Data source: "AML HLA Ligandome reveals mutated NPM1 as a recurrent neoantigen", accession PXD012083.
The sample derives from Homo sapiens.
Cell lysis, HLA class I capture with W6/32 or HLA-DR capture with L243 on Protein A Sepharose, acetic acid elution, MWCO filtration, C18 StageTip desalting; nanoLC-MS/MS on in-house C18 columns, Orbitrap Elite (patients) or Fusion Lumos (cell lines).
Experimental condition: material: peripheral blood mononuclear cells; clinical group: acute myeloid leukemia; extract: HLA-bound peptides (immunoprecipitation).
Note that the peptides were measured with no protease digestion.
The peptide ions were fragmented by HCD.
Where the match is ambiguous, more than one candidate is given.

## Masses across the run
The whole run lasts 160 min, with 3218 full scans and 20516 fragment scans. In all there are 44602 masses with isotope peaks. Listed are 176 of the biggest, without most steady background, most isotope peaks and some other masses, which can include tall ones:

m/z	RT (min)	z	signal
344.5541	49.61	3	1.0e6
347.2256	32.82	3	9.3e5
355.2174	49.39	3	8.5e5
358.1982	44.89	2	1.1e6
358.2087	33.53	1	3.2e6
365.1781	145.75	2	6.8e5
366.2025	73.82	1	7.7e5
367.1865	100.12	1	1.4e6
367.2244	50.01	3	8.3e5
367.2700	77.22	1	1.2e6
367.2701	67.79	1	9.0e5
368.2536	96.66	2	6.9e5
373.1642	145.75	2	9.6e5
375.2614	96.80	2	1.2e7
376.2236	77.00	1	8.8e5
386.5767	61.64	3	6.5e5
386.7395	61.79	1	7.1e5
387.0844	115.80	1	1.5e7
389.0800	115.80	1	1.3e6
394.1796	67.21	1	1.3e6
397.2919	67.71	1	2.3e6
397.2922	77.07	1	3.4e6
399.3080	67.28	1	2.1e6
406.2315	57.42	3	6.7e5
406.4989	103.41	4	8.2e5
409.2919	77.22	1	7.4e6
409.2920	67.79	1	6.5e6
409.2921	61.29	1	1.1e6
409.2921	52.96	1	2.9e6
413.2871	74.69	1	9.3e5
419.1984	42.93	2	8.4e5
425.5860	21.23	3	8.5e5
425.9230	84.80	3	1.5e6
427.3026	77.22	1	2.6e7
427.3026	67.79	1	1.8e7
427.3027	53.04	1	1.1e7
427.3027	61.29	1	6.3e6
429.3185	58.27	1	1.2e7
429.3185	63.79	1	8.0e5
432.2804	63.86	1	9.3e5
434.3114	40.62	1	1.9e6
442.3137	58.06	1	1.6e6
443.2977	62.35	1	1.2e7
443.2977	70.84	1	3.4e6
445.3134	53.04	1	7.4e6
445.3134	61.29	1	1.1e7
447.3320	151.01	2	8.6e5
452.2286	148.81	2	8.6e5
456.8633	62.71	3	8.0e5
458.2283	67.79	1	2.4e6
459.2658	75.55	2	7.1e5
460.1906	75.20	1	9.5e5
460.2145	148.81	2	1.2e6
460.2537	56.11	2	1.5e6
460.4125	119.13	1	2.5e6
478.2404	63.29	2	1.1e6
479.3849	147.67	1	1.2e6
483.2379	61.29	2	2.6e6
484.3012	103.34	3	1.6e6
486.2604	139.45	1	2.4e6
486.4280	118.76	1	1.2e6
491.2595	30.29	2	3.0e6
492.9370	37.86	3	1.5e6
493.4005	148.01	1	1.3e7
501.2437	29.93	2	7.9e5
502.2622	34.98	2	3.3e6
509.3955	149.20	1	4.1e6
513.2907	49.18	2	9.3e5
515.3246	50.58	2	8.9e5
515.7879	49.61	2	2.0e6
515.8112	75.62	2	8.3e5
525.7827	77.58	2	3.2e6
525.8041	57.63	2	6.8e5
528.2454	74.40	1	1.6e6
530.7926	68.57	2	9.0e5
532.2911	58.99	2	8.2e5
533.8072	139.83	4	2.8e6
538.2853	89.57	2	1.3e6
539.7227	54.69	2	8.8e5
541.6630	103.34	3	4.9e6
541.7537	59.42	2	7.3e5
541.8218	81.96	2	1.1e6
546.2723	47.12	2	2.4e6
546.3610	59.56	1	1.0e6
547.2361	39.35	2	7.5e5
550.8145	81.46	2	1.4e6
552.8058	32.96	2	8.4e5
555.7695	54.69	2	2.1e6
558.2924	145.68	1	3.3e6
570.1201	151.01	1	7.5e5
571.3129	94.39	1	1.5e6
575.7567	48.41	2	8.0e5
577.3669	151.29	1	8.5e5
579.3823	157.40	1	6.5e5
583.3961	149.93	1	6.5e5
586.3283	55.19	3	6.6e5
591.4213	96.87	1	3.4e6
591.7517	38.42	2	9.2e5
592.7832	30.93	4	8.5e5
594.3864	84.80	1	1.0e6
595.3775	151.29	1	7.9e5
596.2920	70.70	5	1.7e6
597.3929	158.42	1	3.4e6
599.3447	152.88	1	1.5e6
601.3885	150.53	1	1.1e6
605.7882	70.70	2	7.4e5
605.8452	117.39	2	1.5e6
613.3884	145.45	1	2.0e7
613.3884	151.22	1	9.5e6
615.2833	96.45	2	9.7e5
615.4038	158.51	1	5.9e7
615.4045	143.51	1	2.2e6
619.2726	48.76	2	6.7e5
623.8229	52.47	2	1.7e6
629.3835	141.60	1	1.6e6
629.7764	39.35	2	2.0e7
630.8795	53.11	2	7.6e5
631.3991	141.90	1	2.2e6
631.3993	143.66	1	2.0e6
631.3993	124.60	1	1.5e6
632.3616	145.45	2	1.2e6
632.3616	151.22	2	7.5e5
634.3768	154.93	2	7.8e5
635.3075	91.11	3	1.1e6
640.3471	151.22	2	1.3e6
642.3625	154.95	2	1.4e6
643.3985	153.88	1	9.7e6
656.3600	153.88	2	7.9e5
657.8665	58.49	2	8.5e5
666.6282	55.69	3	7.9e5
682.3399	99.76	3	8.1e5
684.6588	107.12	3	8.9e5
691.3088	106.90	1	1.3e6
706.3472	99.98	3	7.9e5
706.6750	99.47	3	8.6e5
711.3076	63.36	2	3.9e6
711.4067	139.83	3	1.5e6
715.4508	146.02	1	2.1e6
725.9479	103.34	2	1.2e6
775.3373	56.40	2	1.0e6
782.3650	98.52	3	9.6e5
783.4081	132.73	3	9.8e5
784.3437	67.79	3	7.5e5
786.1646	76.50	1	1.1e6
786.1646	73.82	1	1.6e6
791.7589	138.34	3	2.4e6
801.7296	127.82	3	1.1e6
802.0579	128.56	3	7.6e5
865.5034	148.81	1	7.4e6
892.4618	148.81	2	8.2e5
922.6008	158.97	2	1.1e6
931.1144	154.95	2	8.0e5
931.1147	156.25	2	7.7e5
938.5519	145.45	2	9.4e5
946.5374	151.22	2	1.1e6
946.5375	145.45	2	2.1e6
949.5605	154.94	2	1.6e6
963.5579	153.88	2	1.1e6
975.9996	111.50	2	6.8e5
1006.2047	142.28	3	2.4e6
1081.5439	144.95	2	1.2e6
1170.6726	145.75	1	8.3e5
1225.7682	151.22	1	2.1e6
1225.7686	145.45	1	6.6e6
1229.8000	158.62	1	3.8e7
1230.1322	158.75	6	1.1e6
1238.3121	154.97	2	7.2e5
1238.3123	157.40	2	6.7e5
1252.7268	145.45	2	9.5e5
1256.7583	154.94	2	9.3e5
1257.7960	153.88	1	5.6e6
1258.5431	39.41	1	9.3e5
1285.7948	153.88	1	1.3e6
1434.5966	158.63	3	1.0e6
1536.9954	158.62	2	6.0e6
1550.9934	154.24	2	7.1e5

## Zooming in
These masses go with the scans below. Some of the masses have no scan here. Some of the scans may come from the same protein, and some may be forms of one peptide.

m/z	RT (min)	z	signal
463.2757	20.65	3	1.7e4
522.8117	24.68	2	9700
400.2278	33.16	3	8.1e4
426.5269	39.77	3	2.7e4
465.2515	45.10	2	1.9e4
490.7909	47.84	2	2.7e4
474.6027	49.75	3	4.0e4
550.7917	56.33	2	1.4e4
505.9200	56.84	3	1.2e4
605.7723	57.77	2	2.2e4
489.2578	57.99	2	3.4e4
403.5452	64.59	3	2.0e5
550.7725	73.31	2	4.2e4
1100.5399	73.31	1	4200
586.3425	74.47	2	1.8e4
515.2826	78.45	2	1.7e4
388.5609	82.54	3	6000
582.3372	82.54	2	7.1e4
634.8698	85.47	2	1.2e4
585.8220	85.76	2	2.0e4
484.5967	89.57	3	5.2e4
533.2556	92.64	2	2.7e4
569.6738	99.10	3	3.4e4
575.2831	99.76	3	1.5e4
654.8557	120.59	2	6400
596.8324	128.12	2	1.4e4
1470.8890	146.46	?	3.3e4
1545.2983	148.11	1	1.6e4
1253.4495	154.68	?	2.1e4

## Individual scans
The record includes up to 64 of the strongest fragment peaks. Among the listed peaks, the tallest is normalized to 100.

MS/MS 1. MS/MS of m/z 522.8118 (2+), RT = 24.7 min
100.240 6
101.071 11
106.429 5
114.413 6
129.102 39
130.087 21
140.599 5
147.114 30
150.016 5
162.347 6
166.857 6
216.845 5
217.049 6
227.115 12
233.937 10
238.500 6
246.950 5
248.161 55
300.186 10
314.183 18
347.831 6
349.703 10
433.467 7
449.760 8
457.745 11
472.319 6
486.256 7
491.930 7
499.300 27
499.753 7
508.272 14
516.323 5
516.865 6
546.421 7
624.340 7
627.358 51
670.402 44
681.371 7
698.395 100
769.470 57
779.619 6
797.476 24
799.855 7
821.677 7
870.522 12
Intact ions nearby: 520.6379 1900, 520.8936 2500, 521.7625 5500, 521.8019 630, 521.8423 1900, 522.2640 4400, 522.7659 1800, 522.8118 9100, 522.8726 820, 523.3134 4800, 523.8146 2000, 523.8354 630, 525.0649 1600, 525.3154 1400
Matched peaks:
147.114 y1 +K
248.161 y2 +T
499.300 b5
627.358 b6 +Q
314.183 b6++
698.395 b7 +A
349.703 b7++
797.476 b8 +V
449.760 b9++ +T
129.102 y1-H2O
130.087 y1-NH3
227.115 b2-NH3
681.371 b7-NH3
670.402 a7
769.470 a8
101.071 immonium Q
Leading candidate: SRIAAQAVTK
Match probability: 99%
From: GTPase IMAP family member 7 (GIMAP7, Q8NHV1)

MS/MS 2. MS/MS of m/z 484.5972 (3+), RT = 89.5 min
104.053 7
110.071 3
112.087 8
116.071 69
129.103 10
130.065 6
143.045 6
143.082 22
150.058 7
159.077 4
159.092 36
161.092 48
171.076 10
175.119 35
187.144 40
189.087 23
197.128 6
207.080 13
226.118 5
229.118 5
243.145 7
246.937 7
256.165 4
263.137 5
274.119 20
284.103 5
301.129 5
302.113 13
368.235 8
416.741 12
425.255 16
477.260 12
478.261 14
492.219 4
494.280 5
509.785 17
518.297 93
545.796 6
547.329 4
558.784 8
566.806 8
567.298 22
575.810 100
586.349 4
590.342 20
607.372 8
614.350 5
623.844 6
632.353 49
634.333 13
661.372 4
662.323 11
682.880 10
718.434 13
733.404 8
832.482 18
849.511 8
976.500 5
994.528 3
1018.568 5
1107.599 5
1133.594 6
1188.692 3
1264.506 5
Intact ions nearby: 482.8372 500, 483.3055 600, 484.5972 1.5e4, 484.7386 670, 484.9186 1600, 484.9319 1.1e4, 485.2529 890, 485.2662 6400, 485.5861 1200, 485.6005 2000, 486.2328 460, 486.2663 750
Matched peaks:
175.119 y1 +R
494.280 y3 +YR
607.372 y4 +L
368.235 y5++ +K
849.511 y6 +N
425.255 y6++
518.297 y7++ +W
575.810 y8++ +D
632.353 y9++ +I
682.880 y10++ +T
189.087 b2 +ST
477.260 y3-NH3
590.342 y4-NH3
718.434 y5-NH3
832.482 y6-NH3
416.741 y6-NH3++
1018.568 y7-NH3
509.785 y7-NH3++
1133.594 y8-NH3
566.806 y8-H2O++
567.298 y8-NH3++
623.844 y9-NH3++
171.076 b2-H2O
161.092 a2
229.118 ID internal
243.145 NK internal
274.119 DW-CO internal
301.129 WN internal
302.113 DW internal
112.087 immonium R-NH3
159.092 immonium W
Leading candidate: STIDWNKLYRR
Match probability: 99%
From: Ribosomal protein S6 kinase alpha-1 (RPS6KA1, Q15418) (or a close relative)

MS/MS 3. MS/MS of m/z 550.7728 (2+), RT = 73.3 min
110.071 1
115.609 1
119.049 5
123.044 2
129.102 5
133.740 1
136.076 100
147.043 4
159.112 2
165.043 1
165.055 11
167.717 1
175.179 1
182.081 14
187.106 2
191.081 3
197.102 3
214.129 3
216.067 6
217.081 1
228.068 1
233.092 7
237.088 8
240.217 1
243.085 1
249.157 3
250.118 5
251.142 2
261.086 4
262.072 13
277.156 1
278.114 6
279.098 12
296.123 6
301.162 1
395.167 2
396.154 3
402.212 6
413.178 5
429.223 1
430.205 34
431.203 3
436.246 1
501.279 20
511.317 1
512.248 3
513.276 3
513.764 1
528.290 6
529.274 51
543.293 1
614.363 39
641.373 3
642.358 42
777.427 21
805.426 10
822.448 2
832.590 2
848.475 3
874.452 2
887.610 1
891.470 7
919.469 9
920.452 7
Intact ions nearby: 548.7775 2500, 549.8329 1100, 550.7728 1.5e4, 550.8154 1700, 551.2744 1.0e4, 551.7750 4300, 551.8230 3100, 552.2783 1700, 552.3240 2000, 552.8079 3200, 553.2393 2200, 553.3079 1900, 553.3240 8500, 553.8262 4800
Matched peaks:
182.081 y1 +Y
296.123 y2 +N
214.129 b2 +GR
301.162 b3 +S
430.205 b4 +E
529.274 b5 +V
642.358 b6 +I
805.426 b7 +Y
919.469 b8 +N
278.114 y2-H2O
279.098 y2-NH3
197.102 b2-NH3
413.178 b4-NH3
512.248 b5-NH3
402.212 a4
501.279 a5
614.363 a6
777.427 a7
891.470 a8
217.081 SE internal
277.156 IY internal
136.076 immonium Y
Leading candidate: GRSEVIYNY
Match probability: 99%
From: BTB/POZ domain-containing protein KCTD20 (KCTD20, Q7Z5Y7)

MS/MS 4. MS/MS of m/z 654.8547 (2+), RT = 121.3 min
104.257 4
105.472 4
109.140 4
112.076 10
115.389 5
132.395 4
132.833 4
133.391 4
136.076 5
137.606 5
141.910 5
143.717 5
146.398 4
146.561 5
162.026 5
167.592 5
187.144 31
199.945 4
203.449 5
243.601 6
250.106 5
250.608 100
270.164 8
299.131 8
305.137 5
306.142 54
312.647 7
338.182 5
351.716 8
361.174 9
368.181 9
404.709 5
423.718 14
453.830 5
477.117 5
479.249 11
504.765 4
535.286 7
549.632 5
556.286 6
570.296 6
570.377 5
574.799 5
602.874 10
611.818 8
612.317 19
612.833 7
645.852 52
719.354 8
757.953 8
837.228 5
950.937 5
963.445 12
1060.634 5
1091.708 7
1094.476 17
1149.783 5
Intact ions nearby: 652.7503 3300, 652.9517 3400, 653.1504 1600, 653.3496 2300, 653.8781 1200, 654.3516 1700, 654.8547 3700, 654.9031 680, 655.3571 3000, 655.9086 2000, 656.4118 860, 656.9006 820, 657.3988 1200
Matched peaks: no assignments
Leading candidate: no reliable match

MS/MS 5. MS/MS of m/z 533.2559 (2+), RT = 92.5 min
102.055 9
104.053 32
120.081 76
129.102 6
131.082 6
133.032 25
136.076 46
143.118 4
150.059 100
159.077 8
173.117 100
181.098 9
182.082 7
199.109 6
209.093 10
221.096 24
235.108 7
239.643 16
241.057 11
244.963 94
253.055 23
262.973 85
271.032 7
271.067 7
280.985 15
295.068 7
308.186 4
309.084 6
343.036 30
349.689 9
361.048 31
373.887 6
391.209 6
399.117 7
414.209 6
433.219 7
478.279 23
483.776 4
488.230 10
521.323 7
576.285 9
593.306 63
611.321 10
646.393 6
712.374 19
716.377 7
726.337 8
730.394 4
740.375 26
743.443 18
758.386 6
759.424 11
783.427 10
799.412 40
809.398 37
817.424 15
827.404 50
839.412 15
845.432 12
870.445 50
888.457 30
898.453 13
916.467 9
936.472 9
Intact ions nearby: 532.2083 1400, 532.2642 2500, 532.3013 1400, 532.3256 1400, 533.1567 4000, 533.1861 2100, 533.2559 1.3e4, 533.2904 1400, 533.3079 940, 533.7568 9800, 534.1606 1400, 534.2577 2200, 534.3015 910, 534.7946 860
Matched peaks:
150.059 y1 +M
221.096 y2 +A
726.337 y6
839.412 y7 +L
936.472 y8 +P
611.321 b5
758.386 b6 +F
845.432 b7 +S
916.467 b8 +A
209.093 b2-H2O
478.279 b4-H2O
239.643 b4-H2O++
593.306 b5-H2O
740.375 b6-H2O
827.404 b7-H2O
414.209 b7-H2O++
898.453 b8-H2O
102.055 a1
199.109 a2
730.394 a6
817.424 a7
716.377 PLRDFS internal
104.053 immonium M
120.081 immonium F
Leading candidate: EPLRDFSAM
Match probability: 99%
From: Histone RNA hairpin-binding protein (SLBP, Q14493)

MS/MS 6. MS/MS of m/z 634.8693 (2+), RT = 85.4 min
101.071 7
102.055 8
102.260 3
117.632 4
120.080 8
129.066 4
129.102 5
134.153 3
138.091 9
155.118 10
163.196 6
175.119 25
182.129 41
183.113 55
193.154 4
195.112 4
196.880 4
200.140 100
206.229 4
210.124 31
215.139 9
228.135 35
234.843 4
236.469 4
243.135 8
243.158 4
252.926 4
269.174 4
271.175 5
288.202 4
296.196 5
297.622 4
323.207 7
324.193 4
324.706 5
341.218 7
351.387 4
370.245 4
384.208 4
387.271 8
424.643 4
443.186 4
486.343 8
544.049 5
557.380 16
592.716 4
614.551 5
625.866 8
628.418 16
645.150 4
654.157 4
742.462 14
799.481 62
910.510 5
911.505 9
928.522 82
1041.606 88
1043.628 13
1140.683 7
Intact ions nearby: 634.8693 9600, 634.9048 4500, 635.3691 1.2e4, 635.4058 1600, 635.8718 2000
Matched peaks:
175.119 y1 +R
288.202 y2 +L
387.271 y3 +V
486.343 y4 +V
557.380 y5 +A
628.418 y6 +A
742.462 y7 +N
799.481 y8 +G
928.522 y9 +E
1041.606 y10 +I
1140.683 y11 +V
228.135 b2 +QV
341.218 b3 +I
271.175 y2-NH3
370.245 y3-NH3
910.510 y9-H2O
911.505 y9-NH3
210.124 b2-H2O
323.207 b3-H2O
324.193 b3-NH3
101.071 a1
200.140 a2
625.866 precursor-H2O++
215.139 IE-CO internal
243.135 IE internal
102.055 immonium E
Leading candidate: QVIEGNAAVVLR
Match probability: 99%
From: NAD kinase (NADK, O95544)

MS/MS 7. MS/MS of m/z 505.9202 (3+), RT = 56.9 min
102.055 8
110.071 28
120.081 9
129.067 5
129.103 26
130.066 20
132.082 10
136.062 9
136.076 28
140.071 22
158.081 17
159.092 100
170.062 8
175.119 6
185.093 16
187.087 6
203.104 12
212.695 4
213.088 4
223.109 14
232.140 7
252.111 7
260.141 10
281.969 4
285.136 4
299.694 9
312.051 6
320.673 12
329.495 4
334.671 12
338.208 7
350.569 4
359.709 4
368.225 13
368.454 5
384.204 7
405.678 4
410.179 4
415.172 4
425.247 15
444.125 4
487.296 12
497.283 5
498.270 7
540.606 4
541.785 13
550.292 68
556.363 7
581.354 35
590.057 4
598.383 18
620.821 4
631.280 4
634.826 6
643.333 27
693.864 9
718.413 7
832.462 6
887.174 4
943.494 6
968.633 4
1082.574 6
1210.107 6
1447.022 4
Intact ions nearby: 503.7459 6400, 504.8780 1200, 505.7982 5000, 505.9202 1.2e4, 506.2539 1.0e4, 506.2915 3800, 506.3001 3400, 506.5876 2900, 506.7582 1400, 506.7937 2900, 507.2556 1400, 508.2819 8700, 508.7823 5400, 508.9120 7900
Matched peaks:
175.119 y1 +R
232.140 y2 +G
598.383 y5 +PIR
299.694 y5++
368.225 y6++ +H
425.247 y7++ +N
550.292 y9++ +SY
643.333 y10++ +W
693.864 y11++ +T
581.354 y5-NH3
718.413 y6-NH3
359.709 y6-NH3++
832.462 y7-NH3
498.270 y8-NH3++
541.785 y9-NH3++
634.826 y10-NH3++
213.088 b2-H2O
102.055 a1
203.104 a2
252.111 NH internal
415.172 YNH internal
110.071 immonium H
136.076 immonium Y
159.092 immonium W
Leading candidate: ETWSYNHPIRGR
Match probability: 99%
From: NAD kinase (NADK, O95544)

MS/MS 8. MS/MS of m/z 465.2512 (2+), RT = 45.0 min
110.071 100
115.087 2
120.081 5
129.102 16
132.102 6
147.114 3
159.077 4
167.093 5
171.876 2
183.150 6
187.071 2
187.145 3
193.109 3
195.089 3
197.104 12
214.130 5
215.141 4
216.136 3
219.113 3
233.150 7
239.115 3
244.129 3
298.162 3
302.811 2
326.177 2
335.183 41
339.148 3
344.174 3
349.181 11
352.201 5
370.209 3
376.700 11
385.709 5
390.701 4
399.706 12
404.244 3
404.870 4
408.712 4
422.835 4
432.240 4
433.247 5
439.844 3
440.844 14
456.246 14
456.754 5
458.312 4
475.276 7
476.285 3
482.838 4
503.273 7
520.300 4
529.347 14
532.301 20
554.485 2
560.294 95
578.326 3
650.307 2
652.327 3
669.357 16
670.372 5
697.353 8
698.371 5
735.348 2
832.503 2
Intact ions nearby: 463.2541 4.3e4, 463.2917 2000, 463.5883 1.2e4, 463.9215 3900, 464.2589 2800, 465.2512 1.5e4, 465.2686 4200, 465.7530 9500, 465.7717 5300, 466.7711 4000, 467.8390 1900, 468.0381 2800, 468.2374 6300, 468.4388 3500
Matched peaks:
132.102 y1 +L
233.150 y2 +T
370.209 y3 +H
214.130 b2 +GR
432.240 b4 +FA
503.273 b5 +A
560.294 b6 +G
697.353 b7 +H
349.181 b7++
399.706 b8++ +T
215.141 y2-H2O
352.201 y3-H2O
197.104 b2-NH3
344.174 b3-NH3
390.701 b8-H2O++
404.244 a4
475.276 a5
532.301 a6
669.357 a7
456.246 precursor-H2O++
167.093 GH-CO internal
195.089 GH internal
219.113 FA internal
239.115 HT internal
110.071 immonium H
120.081 immonium F
Leading candidate: GRFAAGHTL
Match probability: 99%
From: Phospholipid-transporting ATPase ABCA7 (ABCA7, Q8IZY2)

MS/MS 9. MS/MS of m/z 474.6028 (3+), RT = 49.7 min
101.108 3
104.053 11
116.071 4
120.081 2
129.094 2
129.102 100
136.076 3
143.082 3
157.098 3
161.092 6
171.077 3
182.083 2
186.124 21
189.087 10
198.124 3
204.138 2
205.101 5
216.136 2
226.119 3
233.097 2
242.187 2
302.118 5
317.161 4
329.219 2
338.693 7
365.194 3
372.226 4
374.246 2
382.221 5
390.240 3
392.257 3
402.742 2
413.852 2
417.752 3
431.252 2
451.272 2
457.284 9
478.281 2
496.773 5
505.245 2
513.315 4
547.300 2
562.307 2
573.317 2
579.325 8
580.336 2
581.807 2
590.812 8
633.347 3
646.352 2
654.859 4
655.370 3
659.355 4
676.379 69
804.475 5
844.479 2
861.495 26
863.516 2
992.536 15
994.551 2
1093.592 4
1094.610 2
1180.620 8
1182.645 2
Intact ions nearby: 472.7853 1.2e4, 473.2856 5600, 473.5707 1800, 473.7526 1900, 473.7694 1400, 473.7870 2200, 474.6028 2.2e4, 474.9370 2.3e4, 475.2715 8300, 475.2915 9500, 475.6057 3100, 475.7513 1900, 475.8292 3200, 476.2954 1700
Matched peaks:
182.083 y1 +Y
451.272 y3 +RL
579.325 y4 +Q
676.379 y5 +P
338.693 y5++
804.475 y6 +K
402.742 y6++
861.495 y7 +G
431.252 y7++
992.536 y8 +M
496.773 y8++
1093.592 y9 +T
547.300 y9++
1180.620 y10 +S
590.812 y10++
654.859 y11++ +K
242.187 b2 +IK
329.219 b3 +S
562.307 y4-NH3
659.355 y5-NH3
844.479 y7-NH3
581.807 y10-H2O++
646.352 y11-NH3++
161.092 ST-CO internal
171.077 ST-H2O internal
186.124 GK internal
189.087 ST internal
198.124 PQ-CO internal
205.101 TM-CO internal
216.136 KS internal
226.119 PQ internal
233.097 TM internal
382.221 PQR internal
101.108 immonium K
104.053 immonium M
136.076 immonium Y
Leading candidate: IKSTMGKPQRLY
Match probability: 99%
From: Large ribosomal subunit protein uL1 (RPL10A, P62906)

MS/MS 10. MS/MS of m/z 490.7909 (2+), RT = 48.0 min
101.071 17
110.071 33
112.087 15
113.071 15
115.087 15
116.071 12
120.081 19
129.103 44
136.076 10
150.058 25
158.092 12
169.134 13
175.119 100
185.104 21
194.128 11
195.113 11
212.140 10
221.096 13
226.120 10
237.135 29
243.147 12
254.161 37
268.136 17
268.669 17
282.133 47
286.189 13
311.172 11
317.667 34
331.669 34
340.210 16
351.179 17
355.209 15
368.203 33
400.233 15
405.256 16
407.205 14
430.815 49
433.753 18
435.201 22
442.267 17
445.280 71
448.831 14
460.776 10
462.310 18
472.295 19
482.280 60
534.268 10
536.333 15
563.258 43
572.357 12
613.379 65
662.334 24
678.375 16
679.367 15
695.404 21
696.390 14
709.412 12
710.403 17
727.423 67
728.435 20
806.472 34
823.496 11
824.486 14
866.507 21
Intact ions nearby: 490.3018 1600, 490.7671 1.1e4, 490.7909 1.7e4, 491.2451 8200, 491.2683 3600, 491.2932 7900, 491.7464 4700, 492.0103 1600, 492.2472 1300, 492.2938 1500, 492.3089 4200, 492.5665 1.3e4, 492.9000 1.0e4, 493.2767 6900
Matched peaks:
175.119 y1 +R
613.379 y5
727.423 y6 +N
442.267 y7++ +R
254.161 b2 +PR
368.203 b3 +N
678.375 b6 +PVN
806.472 b7 +K
158.092 y1-NH3
286.189 y2-NH3
400.233 y3-NH3
710.403 y6-NH3
866.507 y7-NH3
433.753 y7-NH3++
237.135 b2-NH3
351.179 b3-NH3
340.210 a3
482.280 precursor-NH3++
311.172 NPV internal
112.087 immonium R-NH3
Leading candidate: PRNPVNKR
Match probability: 99%
From: Spliceosome-associated protein CWC27 homolog (CWC27, Q6UX04)

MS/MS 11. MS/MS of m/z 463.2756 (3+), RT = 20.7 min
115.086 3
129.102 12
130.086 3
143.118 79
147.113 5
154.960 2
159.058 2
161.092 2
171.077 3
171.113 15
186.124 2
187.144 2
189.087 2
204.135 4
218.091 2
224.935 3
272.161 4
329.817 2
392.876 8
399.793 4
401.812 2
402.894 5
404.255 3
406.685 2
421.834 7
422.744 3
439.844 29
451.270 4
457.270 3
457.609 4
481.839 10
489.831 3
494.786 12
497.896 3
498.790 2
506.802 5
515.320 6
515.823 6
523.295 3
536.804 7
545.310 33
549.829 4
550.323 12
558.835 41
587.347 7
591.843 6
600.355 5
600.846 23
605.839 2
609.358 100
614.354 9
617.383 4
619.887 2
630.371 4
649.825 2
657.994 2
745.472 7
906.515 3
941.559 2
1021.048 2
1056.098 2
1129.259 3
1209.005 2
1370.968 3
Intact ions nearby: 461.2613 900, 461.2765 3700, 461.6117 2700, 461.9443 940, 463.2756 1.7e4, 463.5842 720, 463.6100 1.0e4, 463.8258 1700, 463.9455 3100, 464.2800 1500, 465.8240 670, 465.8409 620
Matched peaks:
147.113 y1 +K
204.135 y2 +G
745.472 y7
515.320 y10++ +AGR
558.835 y11++ +S
609.358 y12++ +T
171.113 b2 +GL
272.161 b3 +T
129.102 y1-H2O
130.086 y1-NH3
186.124 y2-H2O
941.559 y9-NH3
506.802 y10-NH3++
549.829 y11-H2O++
550.323 y11-NH3++
600.846 y12-NH3++
498.790 b10-H2O++
143.118 a2
457.270 precursor-H2O+++
161.092 TS-CO internal
171.077 TS-H2O internal
189.087 TS internal
457.609 precursor-H2O+++ M+1
515.823 y10++ M+1
Leading candidate: GLTSAGRKSRGLGK
Match probability: 99%
From: Large ribosomal subunit protein eL15 (RPL15, P61313)

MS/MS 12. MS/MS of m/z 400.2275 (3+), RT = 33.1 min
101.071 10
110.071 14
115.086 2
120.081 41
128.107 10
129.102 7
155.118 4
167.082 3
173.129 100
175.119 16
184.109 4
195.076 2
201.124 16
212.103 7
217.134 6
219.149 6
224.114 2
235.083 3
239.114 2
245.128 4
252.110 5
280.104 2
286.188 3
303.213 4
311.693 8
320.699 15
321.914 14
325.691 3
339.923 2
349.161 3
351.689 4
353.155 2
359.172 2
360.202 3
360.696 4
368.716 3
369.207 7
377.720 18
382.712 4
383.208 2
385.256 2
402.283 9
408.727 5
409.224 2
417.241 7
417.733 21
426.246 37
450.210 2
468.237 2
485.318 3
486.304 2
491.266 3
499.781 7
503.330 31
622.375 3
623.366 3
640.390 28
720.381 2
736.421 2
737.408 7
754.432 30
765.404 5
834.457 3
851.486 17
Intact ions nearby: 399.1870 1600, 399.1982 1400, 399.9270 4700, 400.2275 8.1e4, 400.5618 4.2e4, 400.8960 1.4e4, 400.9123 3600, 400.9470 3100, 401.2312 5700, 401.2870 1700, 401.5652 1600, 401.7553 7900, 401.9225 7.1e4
Matched peaks:
175.119 y1 +R
303.213 y2 +K
402.283 y3 +V
503.330 y4 +T
640.390 y5 +H
320.699 y5++
754.432 y6 +N
377.720 y6++
851.486 y7 +P
426.246 y7++
499.781 y8++ +F
201.124 b2 +TV
286.188 y2-NH3
385.256 y3-NH3
485.318 y4-H2O
486.304 y4-NH3
622.375 y5-H2O
623.366 y5-NH3
311.693 y5-H2O++
736.421 y6-H2O
737.408 y6-NH3
368.716 y6-H2O++
369.207 y6-NH3++
834.457 y7-NH3
417.241 y7-H2O++
417.733 y7-NH3++
491.266 y8-NH3++
173.129 a2
184.109 PN-CO internal
212.103 PN internal
217.134 FP-CO internal
224.114 NH-CO internal
239.114 HT internal
245.128 FP internal
252.110 NH internal
349.161 PNH internal
353.155 NHT internal
359.172 FPN internal
450.210 PNHT internal
110.071 immonium H
120.081 immonium F
Leading candidate: TVFPNHTVKR
Match probability: 99%
From: AT-rich interactive domain-containing protein 2 (ARID2, Q68CP9)

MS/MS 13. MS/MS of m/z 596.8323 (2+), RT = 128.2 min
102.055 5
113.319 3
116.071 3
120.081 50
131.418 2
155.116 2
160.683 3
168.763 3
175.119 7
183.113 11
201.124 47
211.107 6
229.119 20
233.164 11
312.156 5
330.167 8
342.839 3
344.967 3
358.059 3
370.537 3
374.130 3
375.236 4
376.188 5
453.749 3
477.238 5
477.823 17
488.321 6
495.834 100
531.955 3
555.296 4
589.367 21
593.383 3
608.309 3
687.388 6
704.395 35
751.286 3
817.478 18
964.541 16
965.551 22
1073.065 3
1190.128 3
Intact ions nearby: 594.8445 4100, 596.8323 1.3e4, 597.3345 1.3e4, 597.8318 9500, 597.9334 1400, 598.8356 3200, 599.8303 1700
Matched peaks:
175.119 y1 +R
375.236 y3 +IS
488.321 y4 +I
589.367 y5 +T
704.395 y6 +D
817.478 y7 +L
964.541 y8 +F
229.119 b2 +EV
376.188 b3 +F
211.107 b2-H2O
102.055 a1
201.124 a2
312.156 LDT-H2O internal
330.167 LDT internal
477.238 FLDT internal
120.081 immonium F
Leading candidate: EVFLDTIISR
Match probability: 99%
From: Gamma-tubulin complex component 3 (TUBGCP3, Q96CW5)

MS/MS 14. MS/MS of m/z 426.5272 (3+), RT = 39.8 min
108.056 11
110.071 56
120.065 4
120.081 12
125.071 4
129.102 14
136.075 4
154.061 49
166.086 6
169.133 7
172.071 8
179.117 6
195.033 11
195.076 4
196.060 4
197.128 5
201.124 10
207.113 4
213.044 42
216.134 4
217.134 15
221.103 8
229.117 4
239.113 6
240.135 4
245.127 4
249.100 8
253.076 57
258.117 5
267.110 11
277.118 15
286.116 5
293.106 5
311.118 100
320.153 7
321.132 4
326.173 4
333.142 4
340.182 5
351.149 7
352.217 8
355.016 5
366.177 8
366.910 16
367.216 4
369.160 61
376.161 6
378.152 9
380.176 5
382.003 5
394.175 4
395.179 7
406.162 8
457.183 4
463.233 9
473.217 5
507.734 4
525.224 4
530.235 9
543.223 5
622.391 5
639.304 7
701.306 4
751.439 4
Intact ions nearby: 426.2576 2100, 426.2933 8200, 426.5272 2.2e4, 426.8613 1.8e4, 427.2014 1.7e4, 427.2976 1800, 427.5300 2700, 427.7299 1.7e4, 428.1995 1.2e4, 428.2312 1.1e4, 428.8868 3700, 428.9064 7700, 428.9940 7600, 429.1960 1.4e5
Matched peaks: no assignments
Leading candidate: not identified

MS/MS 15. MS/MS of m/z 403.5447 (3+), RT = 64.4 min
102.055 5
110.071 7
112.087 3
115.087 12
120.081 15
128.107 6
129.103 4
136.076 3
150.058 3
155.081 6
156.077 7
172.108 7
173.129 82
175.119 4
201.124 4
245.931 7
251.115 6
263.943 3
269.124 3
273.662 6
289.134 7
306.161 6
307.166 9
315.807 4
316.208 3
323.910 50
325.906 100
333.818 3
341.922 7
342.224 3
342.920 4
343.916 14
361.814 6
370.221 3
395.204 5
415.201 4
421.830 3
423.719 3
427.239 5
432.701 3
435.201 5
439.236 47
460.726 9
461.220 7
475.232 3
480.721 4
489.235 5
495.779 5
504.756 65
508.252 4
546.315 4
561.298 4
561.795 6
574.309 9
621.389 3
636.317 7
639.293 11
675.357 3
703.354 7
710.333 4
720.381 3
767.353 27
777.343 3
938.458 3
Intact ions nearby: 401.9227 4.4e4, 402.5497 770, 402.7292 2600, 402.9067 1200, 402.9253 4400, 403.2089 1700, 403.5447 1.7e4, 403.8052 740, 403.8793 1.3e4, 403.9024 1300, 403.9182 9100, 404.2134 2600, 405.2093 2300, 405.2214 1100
Matched peaks:
175.119 y1 +R
504.756 y9++
201.124 b2 +LS
710.333 b6
767.353 b7 +G
432.701 b8++ +P
461.220 b9++ +G
703.354 b7-CH4SO
173.129 a2
110.071 immonium H
112.087 immonium R-NH3
Leading candidate: LSHPM[Oxidation]QGPGLR
Match probability: 50%
Other contenders: SLGHSRPPGVAM (10%)
Another sequence also explains some of the peaks.
From: Fidgetin (FIGN, Q5HY92), if the peptide is right

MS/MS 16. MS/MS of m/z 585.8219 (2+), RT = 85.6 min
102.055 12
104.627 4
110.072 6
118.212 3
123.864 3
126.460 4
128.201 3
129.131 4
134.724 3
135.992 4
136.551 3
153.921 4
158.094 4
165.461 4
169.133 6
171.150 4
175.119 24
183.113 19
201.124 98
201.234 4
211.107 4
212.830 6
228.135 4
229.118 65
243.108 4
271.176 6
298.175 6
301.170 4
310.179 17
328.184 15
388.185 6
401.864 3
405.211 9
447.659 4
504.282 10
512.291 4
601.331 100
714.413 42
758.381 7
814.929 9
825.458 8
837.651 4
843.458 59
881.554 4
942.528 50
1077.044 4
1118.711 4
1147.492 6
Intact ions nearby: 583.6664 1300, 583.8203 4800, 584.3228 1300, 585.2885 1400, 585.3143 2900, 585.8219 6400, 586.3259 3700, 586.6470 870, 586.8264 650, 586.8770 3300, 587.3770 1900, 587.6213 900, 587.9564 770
Matched peaks:
175.119 y1 +R
405.211 y3 +TE
504.282 y4 +V
601.331 y5 +P
301.170 y5++
714.413 y6 +L
843.458 y7 +E
942.528 y8 +V
229.118 b2 +EV
328.184 b3 +V
158.094 y1-NH3
388.185 y3-NH3
825.458 y7-H2O
512.291 y9-H2O++
211.107 b2-H2O
310.179 b3-H2O
102.055 a1
201.124 a2
298.175 PVT internal
Leading candidate: EVVELPVTER
Match probability: 99%
From: TBC1 domain family member 10A (TBC1D10A, Q9BXI6)

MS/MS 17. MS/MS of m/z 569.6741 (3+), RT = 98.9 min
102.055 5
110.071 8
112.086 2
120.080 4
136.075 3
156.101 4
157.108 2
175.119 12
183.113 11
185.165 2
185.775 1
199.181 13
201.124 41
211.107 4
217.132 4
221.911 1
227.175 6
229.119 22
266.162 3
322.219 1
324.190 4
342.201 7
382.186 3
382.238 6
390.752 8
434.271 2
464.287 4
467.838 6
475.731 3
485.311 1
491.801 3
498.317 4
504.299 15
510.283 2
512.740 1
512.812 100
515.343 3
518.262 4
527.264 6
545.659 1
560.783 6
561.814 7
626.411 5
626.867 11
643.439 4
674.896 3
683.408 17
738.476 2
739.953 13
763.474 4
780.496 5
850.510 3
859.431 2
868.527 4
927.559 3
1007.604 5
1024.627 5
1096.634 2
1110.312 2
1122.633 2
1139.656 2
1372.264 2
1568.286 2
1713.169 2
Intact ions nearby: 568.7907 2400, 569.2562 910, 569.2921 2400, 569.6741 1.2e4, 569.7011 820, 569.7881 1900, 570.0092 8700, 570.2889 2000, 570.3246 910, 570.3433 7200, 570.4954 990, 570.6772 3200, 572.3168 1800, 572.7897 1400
Matched peaks:
175.119 y1 +R
515.343 y4 +AIR
643.439 y5 +K
322.219 y5++
780.496 y6 +H
390.752 y6++
927.559 y7 +F
464.287 y7++
1024.627 y8 +P
512.812 y8++
1139.656 y9 +D
626.867 y10++ +I
739.953 y12++ +IL
229.119 b2 +EV
342.201 b3 +I
157.108 y1-H2O
498.317 y4-NH3
626.411 y5-NH3
763.474 y6-NH3
382.238 y6-NH3++
504.299 y8-NH3++
561.814 y9-NH3++
674.896 y11-NH3++
211.107 b2-H2O
324.190 b3-H2O
102.055 a1
201.124 a2
199.181 IL-CO internal
227.175 IL internal
266.162 HK internal
382.186 PFH internal
510.283 PFHK internal
110.071 immonium H
112.086 immonium R-NH3
120.080 immonium F
Leading candidate: EVILIDPFHKAIRR
Match probability: 99%
From: Large ribosomal subunit protein eL15 (RPL15, P61313)

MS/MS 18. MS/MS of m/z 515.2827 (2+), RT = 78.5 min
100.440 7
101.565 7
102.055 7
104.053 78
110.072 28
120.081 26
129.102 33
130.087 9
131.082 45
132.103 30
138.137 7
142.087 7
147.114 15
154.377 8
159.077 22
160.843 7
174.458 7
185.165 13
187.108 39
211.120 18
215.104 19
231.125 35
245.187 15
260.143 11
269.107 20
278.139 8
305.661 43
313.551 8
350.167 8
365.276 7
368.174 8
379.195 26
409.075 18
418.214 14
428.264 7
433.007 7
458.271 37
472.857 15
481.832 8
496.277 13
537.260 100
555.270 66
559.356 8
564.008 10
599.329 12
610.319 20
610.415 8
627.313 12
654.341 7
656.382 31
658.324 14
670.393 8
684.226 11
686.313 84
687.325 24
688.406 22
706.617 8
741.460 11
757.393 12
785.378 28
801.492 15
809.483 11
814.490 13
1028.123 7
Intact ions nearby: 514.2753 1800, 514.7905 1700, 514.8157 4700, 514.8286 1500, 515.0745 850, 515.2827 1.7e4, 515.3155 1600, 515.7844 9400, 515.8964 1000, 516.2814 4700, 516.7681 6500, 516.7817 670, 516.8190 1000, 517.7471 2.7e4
Matched peaks:
132.103 y1 +L
245.187 y2 +I
159.077 b2 +SA
418.214 b4 +MK
555.270 b5 +H
278.139 b5++
686.313 b6 +M
785.378 b7 +V
537.260 b5-H2O
131.082 a2
260.143 MK internal
269.107 HM internal
368.174 HMV internal
104.053 immonium M
110.072 immonium H
Leading candidate: SAMKHMVIL
Match probability: 99%
From: GTPase IMAP family member 7 (GIMAP7, Q8NHV1)

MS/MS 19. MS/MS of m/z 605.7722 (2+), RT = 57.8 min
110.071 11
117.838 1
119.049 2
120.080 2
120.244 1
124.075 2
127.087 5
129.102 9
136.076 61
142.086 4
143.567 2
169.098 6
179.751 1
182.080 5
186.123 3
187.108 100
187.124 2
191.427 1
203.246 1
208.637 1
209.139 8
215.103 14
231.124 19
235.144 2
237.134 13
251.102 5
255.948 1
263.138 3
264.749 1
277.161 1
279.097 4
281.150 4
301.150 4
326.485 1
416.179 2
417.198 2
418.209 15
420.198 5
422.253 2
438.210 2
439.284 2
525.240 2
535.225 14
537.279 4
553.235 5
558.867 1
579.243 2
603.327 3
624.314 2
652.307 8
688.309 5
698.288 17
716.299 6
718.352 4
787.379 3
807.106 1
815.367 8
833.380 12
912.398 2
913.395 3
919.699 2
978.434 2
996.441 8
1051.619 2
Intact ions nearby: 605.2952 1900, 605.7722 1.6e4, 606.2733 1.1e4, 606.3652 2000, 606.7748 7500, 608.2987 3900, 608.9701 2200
Matched peaks:
182.080 y1 +Y
281.150 y2 +V
418.209 y3 +H
603.327 y5 +GK
718.352 y6 +D
833.380 y7 +D
417.198 y7++
996.441 y8 +Y
215.103 b2 +DV
263.138 y2-H2O
815.367 y7-H2O
978.434 y8-H2O
187.108 a2
186.123 GK internal
209.139 HV-CO internal
237.134 HV internal
251.102 YD-CO internal
279.097 YD internal
301.150 DGK internal
416.179 DDGK internal
422.253 GKHV internal
438.210 DGKH internal
110.071 immonium H
136.076 immonium Y
Leading candidate: DVYDDGKHVY
Match probability: 99%
From: Ribosomal protein S6 kinase alpha-1 (RPS6KA1, Q15418)

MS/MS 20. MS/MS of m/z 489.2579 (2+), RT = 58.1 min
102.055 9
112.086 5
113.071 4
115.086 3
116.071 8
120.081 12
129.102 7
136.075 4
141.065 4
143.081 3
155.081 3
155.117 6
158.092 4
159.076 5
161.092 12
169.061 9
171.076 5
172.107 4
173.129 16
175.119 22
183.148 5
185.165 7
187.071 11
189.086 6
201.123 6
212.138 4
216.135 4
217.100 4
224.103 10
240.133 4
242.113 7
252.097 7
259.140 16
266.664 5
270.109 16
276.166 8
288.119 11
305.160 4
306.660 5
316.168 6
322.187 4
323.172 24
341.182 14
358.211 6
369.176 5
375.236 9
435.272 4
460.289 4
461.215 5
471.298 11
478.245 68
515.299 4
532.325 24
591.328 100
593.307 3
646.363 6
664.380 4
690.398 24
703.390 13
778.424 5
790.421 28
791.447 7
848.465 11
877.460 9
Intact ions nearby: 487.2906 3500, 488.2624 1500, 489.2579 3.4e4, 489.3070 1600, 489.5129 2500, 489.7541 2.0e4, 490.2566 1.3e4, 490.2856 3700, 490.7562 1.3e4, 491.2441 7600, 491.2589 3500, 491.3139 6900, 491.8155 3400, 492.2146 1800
Matched peaks:
175.119 y1 +R
276.166 y2 +T
375.236 y3 +V
478.245 y4 +C
591.328 y5 +I
690.398 y6 +V
791.447 y7 +T
848.465 y8 +G
187.071 b2 +EG
288.119 b3 +T
158.092 y1-NH3
259.140 y2-NH3
358.211 y3-NH3
461.215 y4-NH3
169.061 b2-H2O
270.109 b3-H2O
369.176 b4-H2O
102.055 a1
159.076 a2
173.129 TV-CO internal
201.123 TV internal
217.100 IC internal
316.168 VIC internal
112.086 immonium R-NH3
Leading candidate: EGTVICVTR
Match probability: 99%
From: ABI gene family member 3 (ABI3, Q9P2A4)

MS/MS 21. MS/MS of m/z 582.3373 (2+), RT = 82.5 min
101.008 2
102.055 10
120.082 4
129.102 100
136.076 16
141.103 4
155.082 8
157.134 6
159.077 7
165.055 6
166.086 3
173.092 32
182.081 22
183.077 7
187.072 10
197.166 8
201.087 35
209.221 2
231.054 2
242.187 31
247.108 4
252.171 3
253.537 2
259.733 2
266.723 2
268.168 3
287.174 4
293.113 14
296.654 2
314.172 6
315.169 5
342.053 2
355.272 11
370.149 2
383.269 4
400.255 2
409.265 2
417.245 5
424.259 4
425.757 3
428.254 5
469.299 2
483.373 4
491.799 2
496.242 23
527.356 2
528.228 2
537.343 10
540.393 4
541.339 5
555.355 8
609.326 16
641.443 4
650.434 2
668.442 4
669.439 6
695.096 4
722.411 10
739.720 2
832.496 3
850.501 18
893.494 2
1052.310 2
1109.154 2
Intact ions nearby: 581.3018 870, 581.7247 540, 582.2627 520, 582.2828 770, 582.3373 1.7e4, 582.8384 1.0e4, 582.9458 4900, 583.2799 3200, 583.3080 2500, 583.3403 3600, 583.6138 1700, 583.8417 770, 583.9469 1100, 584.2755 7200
Matched peaks:
182.081 y1 +Y
496.242 y4 +KGE
609.326 y5 +L
722.411 y6 +I
850.501 y7 +K
425.757 y7++
201.087 b2 +EA
314.172 b3 +I
555.355 b5 +KI
668.442 b6 +L
491.799 b9++ +KGE
293.113 y2-H2O
296.654 y5-NH3++
832.496 y7-H2O
417.245 y7-NH3++
183.077 b2-H2O
424.259 b4-H2O
537.343 b5-H2O
102.055 a1
173.092 a2
527.356 a5
159.077 GE-CO internal
187.072 GE internal
242.187 IK internal
315.169 KGE internal
355.272 IKI internal
428.254 LKGE internal
136.076 immonium Y
Leading candidate: EAIKILKGEY
Match probability: 99%
From: ATP-dependent RNA helicase DDX1 (DDX1, Q92499)

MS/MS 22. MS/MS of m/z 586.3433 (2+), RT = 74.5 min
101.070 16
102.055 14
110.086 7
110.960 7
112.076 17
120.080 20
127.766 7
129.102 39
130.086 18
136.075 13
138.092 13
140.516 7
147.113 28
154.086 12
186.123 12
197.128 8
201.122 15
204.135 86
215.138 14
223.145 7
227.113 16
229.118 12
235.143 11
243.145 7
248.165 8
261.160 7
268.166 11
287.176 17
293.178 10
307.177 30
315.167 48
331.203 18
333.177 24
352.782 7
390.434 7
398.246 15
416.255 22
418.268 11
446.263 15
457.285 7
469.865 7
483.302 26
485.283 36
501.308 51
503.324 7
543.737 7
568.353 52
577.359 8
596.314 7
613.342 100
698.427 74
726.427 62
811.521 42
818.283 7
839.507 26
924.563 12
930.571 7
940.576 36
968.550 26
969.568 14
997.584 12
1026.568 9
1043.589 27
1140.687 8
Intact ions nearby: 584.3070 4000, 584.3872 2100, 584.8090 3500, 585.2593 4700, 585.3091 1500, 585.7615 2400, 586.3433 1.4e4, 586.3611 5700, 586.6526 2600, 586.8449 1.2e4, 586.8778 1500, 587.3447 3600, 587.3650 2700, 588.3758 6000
Matched peaks:
147.113 y1 +K
204.135 y2 +G
333.177 y3 +E
446.263 y4 +I
485.283 b4
613.342 b5 +Q
307.177 b5++
726.427 b6 +I
839.507 b7 +I
968.550 b8 +E
129.102 y1-H2O
130.086 y1-NH3
186.123 y2-H2O
315.167 y3-H2O
227.113 b2-NH3
596.314 b5-NH3
457.285 a4
698.427 a6
811.521 a7
101.070 immonium Q
102.055 immonium E
Leading candidate: SRIQQIIEGK
Match probability: 99%
From: Dynamin-like GTPase OPA1, mitochondrial (OPA1, O60313)

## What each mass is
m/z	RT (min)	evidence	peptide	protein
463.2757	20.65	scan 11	GLTSAGRKSRGLGK	RPL15
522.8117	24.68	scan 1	SRIAAQAVTK	GIMAP7
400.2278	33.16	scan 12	TVFPNHTVKR	ARID2
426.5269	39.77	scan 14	no label	-
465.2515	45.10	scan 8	GRFAAGHTL	ABCA7
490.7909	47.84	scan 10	PRNPVNKR	CWC27
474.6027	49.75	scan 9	IKSTMGKPQRLY	RPL10A
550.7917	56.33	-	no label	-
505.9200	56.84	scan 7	ETWSYNHPIRGR	NADK
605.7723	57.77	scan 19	DVYDDGKHVY	RPS6KA1
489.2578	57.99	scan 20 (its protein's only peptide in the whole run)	EGTVICVTR	ABI3 (rests on one peptide)
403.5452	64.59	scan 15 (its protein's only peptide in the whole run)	LSHPM[Oxidation]QGPGLR (only a guess)	FIGN, if the peptide is right (rests on one peptide)
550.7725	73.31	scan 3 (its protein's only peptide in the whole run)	GRSEVIYNY	KCTD20 (rests on one peptide)
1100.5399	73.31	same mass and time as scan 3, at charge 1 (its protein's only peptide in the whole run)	GRSEVIYNY	KCTD20 (rests on one peptide)
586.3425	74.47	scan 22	SRIQQIIEGK	OPA1
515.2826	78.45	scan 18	SAMKHMVIL	GIMAP7
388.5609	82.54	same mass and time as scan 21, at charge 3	EAIKILKGEY	DDX1
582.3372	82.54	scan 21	EAIKILKGEY	DDX1
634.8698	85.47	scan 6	QVIEGNAAVVLR	NADK
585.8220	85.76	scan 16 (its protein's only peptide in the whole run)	EVVELPVTER	TBC1D10A (rests on one peptide)
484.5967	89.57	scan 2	STIDWNKLYRR	RPS6KA1 (or a close relative)
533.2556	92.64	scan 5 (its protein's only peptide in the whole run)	EPLRDFSAM	SLBP (rests on one peptide)
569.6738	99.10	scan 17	EVILIDPFHKAIRR	RPL15
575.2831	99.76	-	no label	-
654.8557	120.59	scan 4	no label	-
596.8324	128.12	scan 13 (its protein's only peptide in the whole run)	EVFLDTIISR	TUBGCP3 (rests on one peptide)
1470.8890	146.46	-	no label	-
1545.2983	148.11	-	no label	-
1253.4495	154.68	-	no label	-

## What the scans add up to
- Scans 1 and 18: 2 peptides of GTPase IMAP family member 7 (GIMAP7, Q8NHV1). These scans cover residues 36-45 and 122-130 of its 300 residues.
- Scans 2 and 19: 2 peptides of Ribosomal protein S6 kinase alpha-1 (RPS6KA1, Q15418). These scans cover residues 322-332 and 477-486 of its 735 residues. 1 of the peptides could also come from a close relative.
- Scans 6 and 7: 2 peptides of NAD kinase (NADK, O95544). These scans cover residues 30-41 and 226-237 of its 446 residues.
- Scans 11 and 17: 2 peptides of Large ribosomal subunit protein eL15 (RPL15, P61313). These scans cover residues 131-144 and 163-176 of its 204 residues.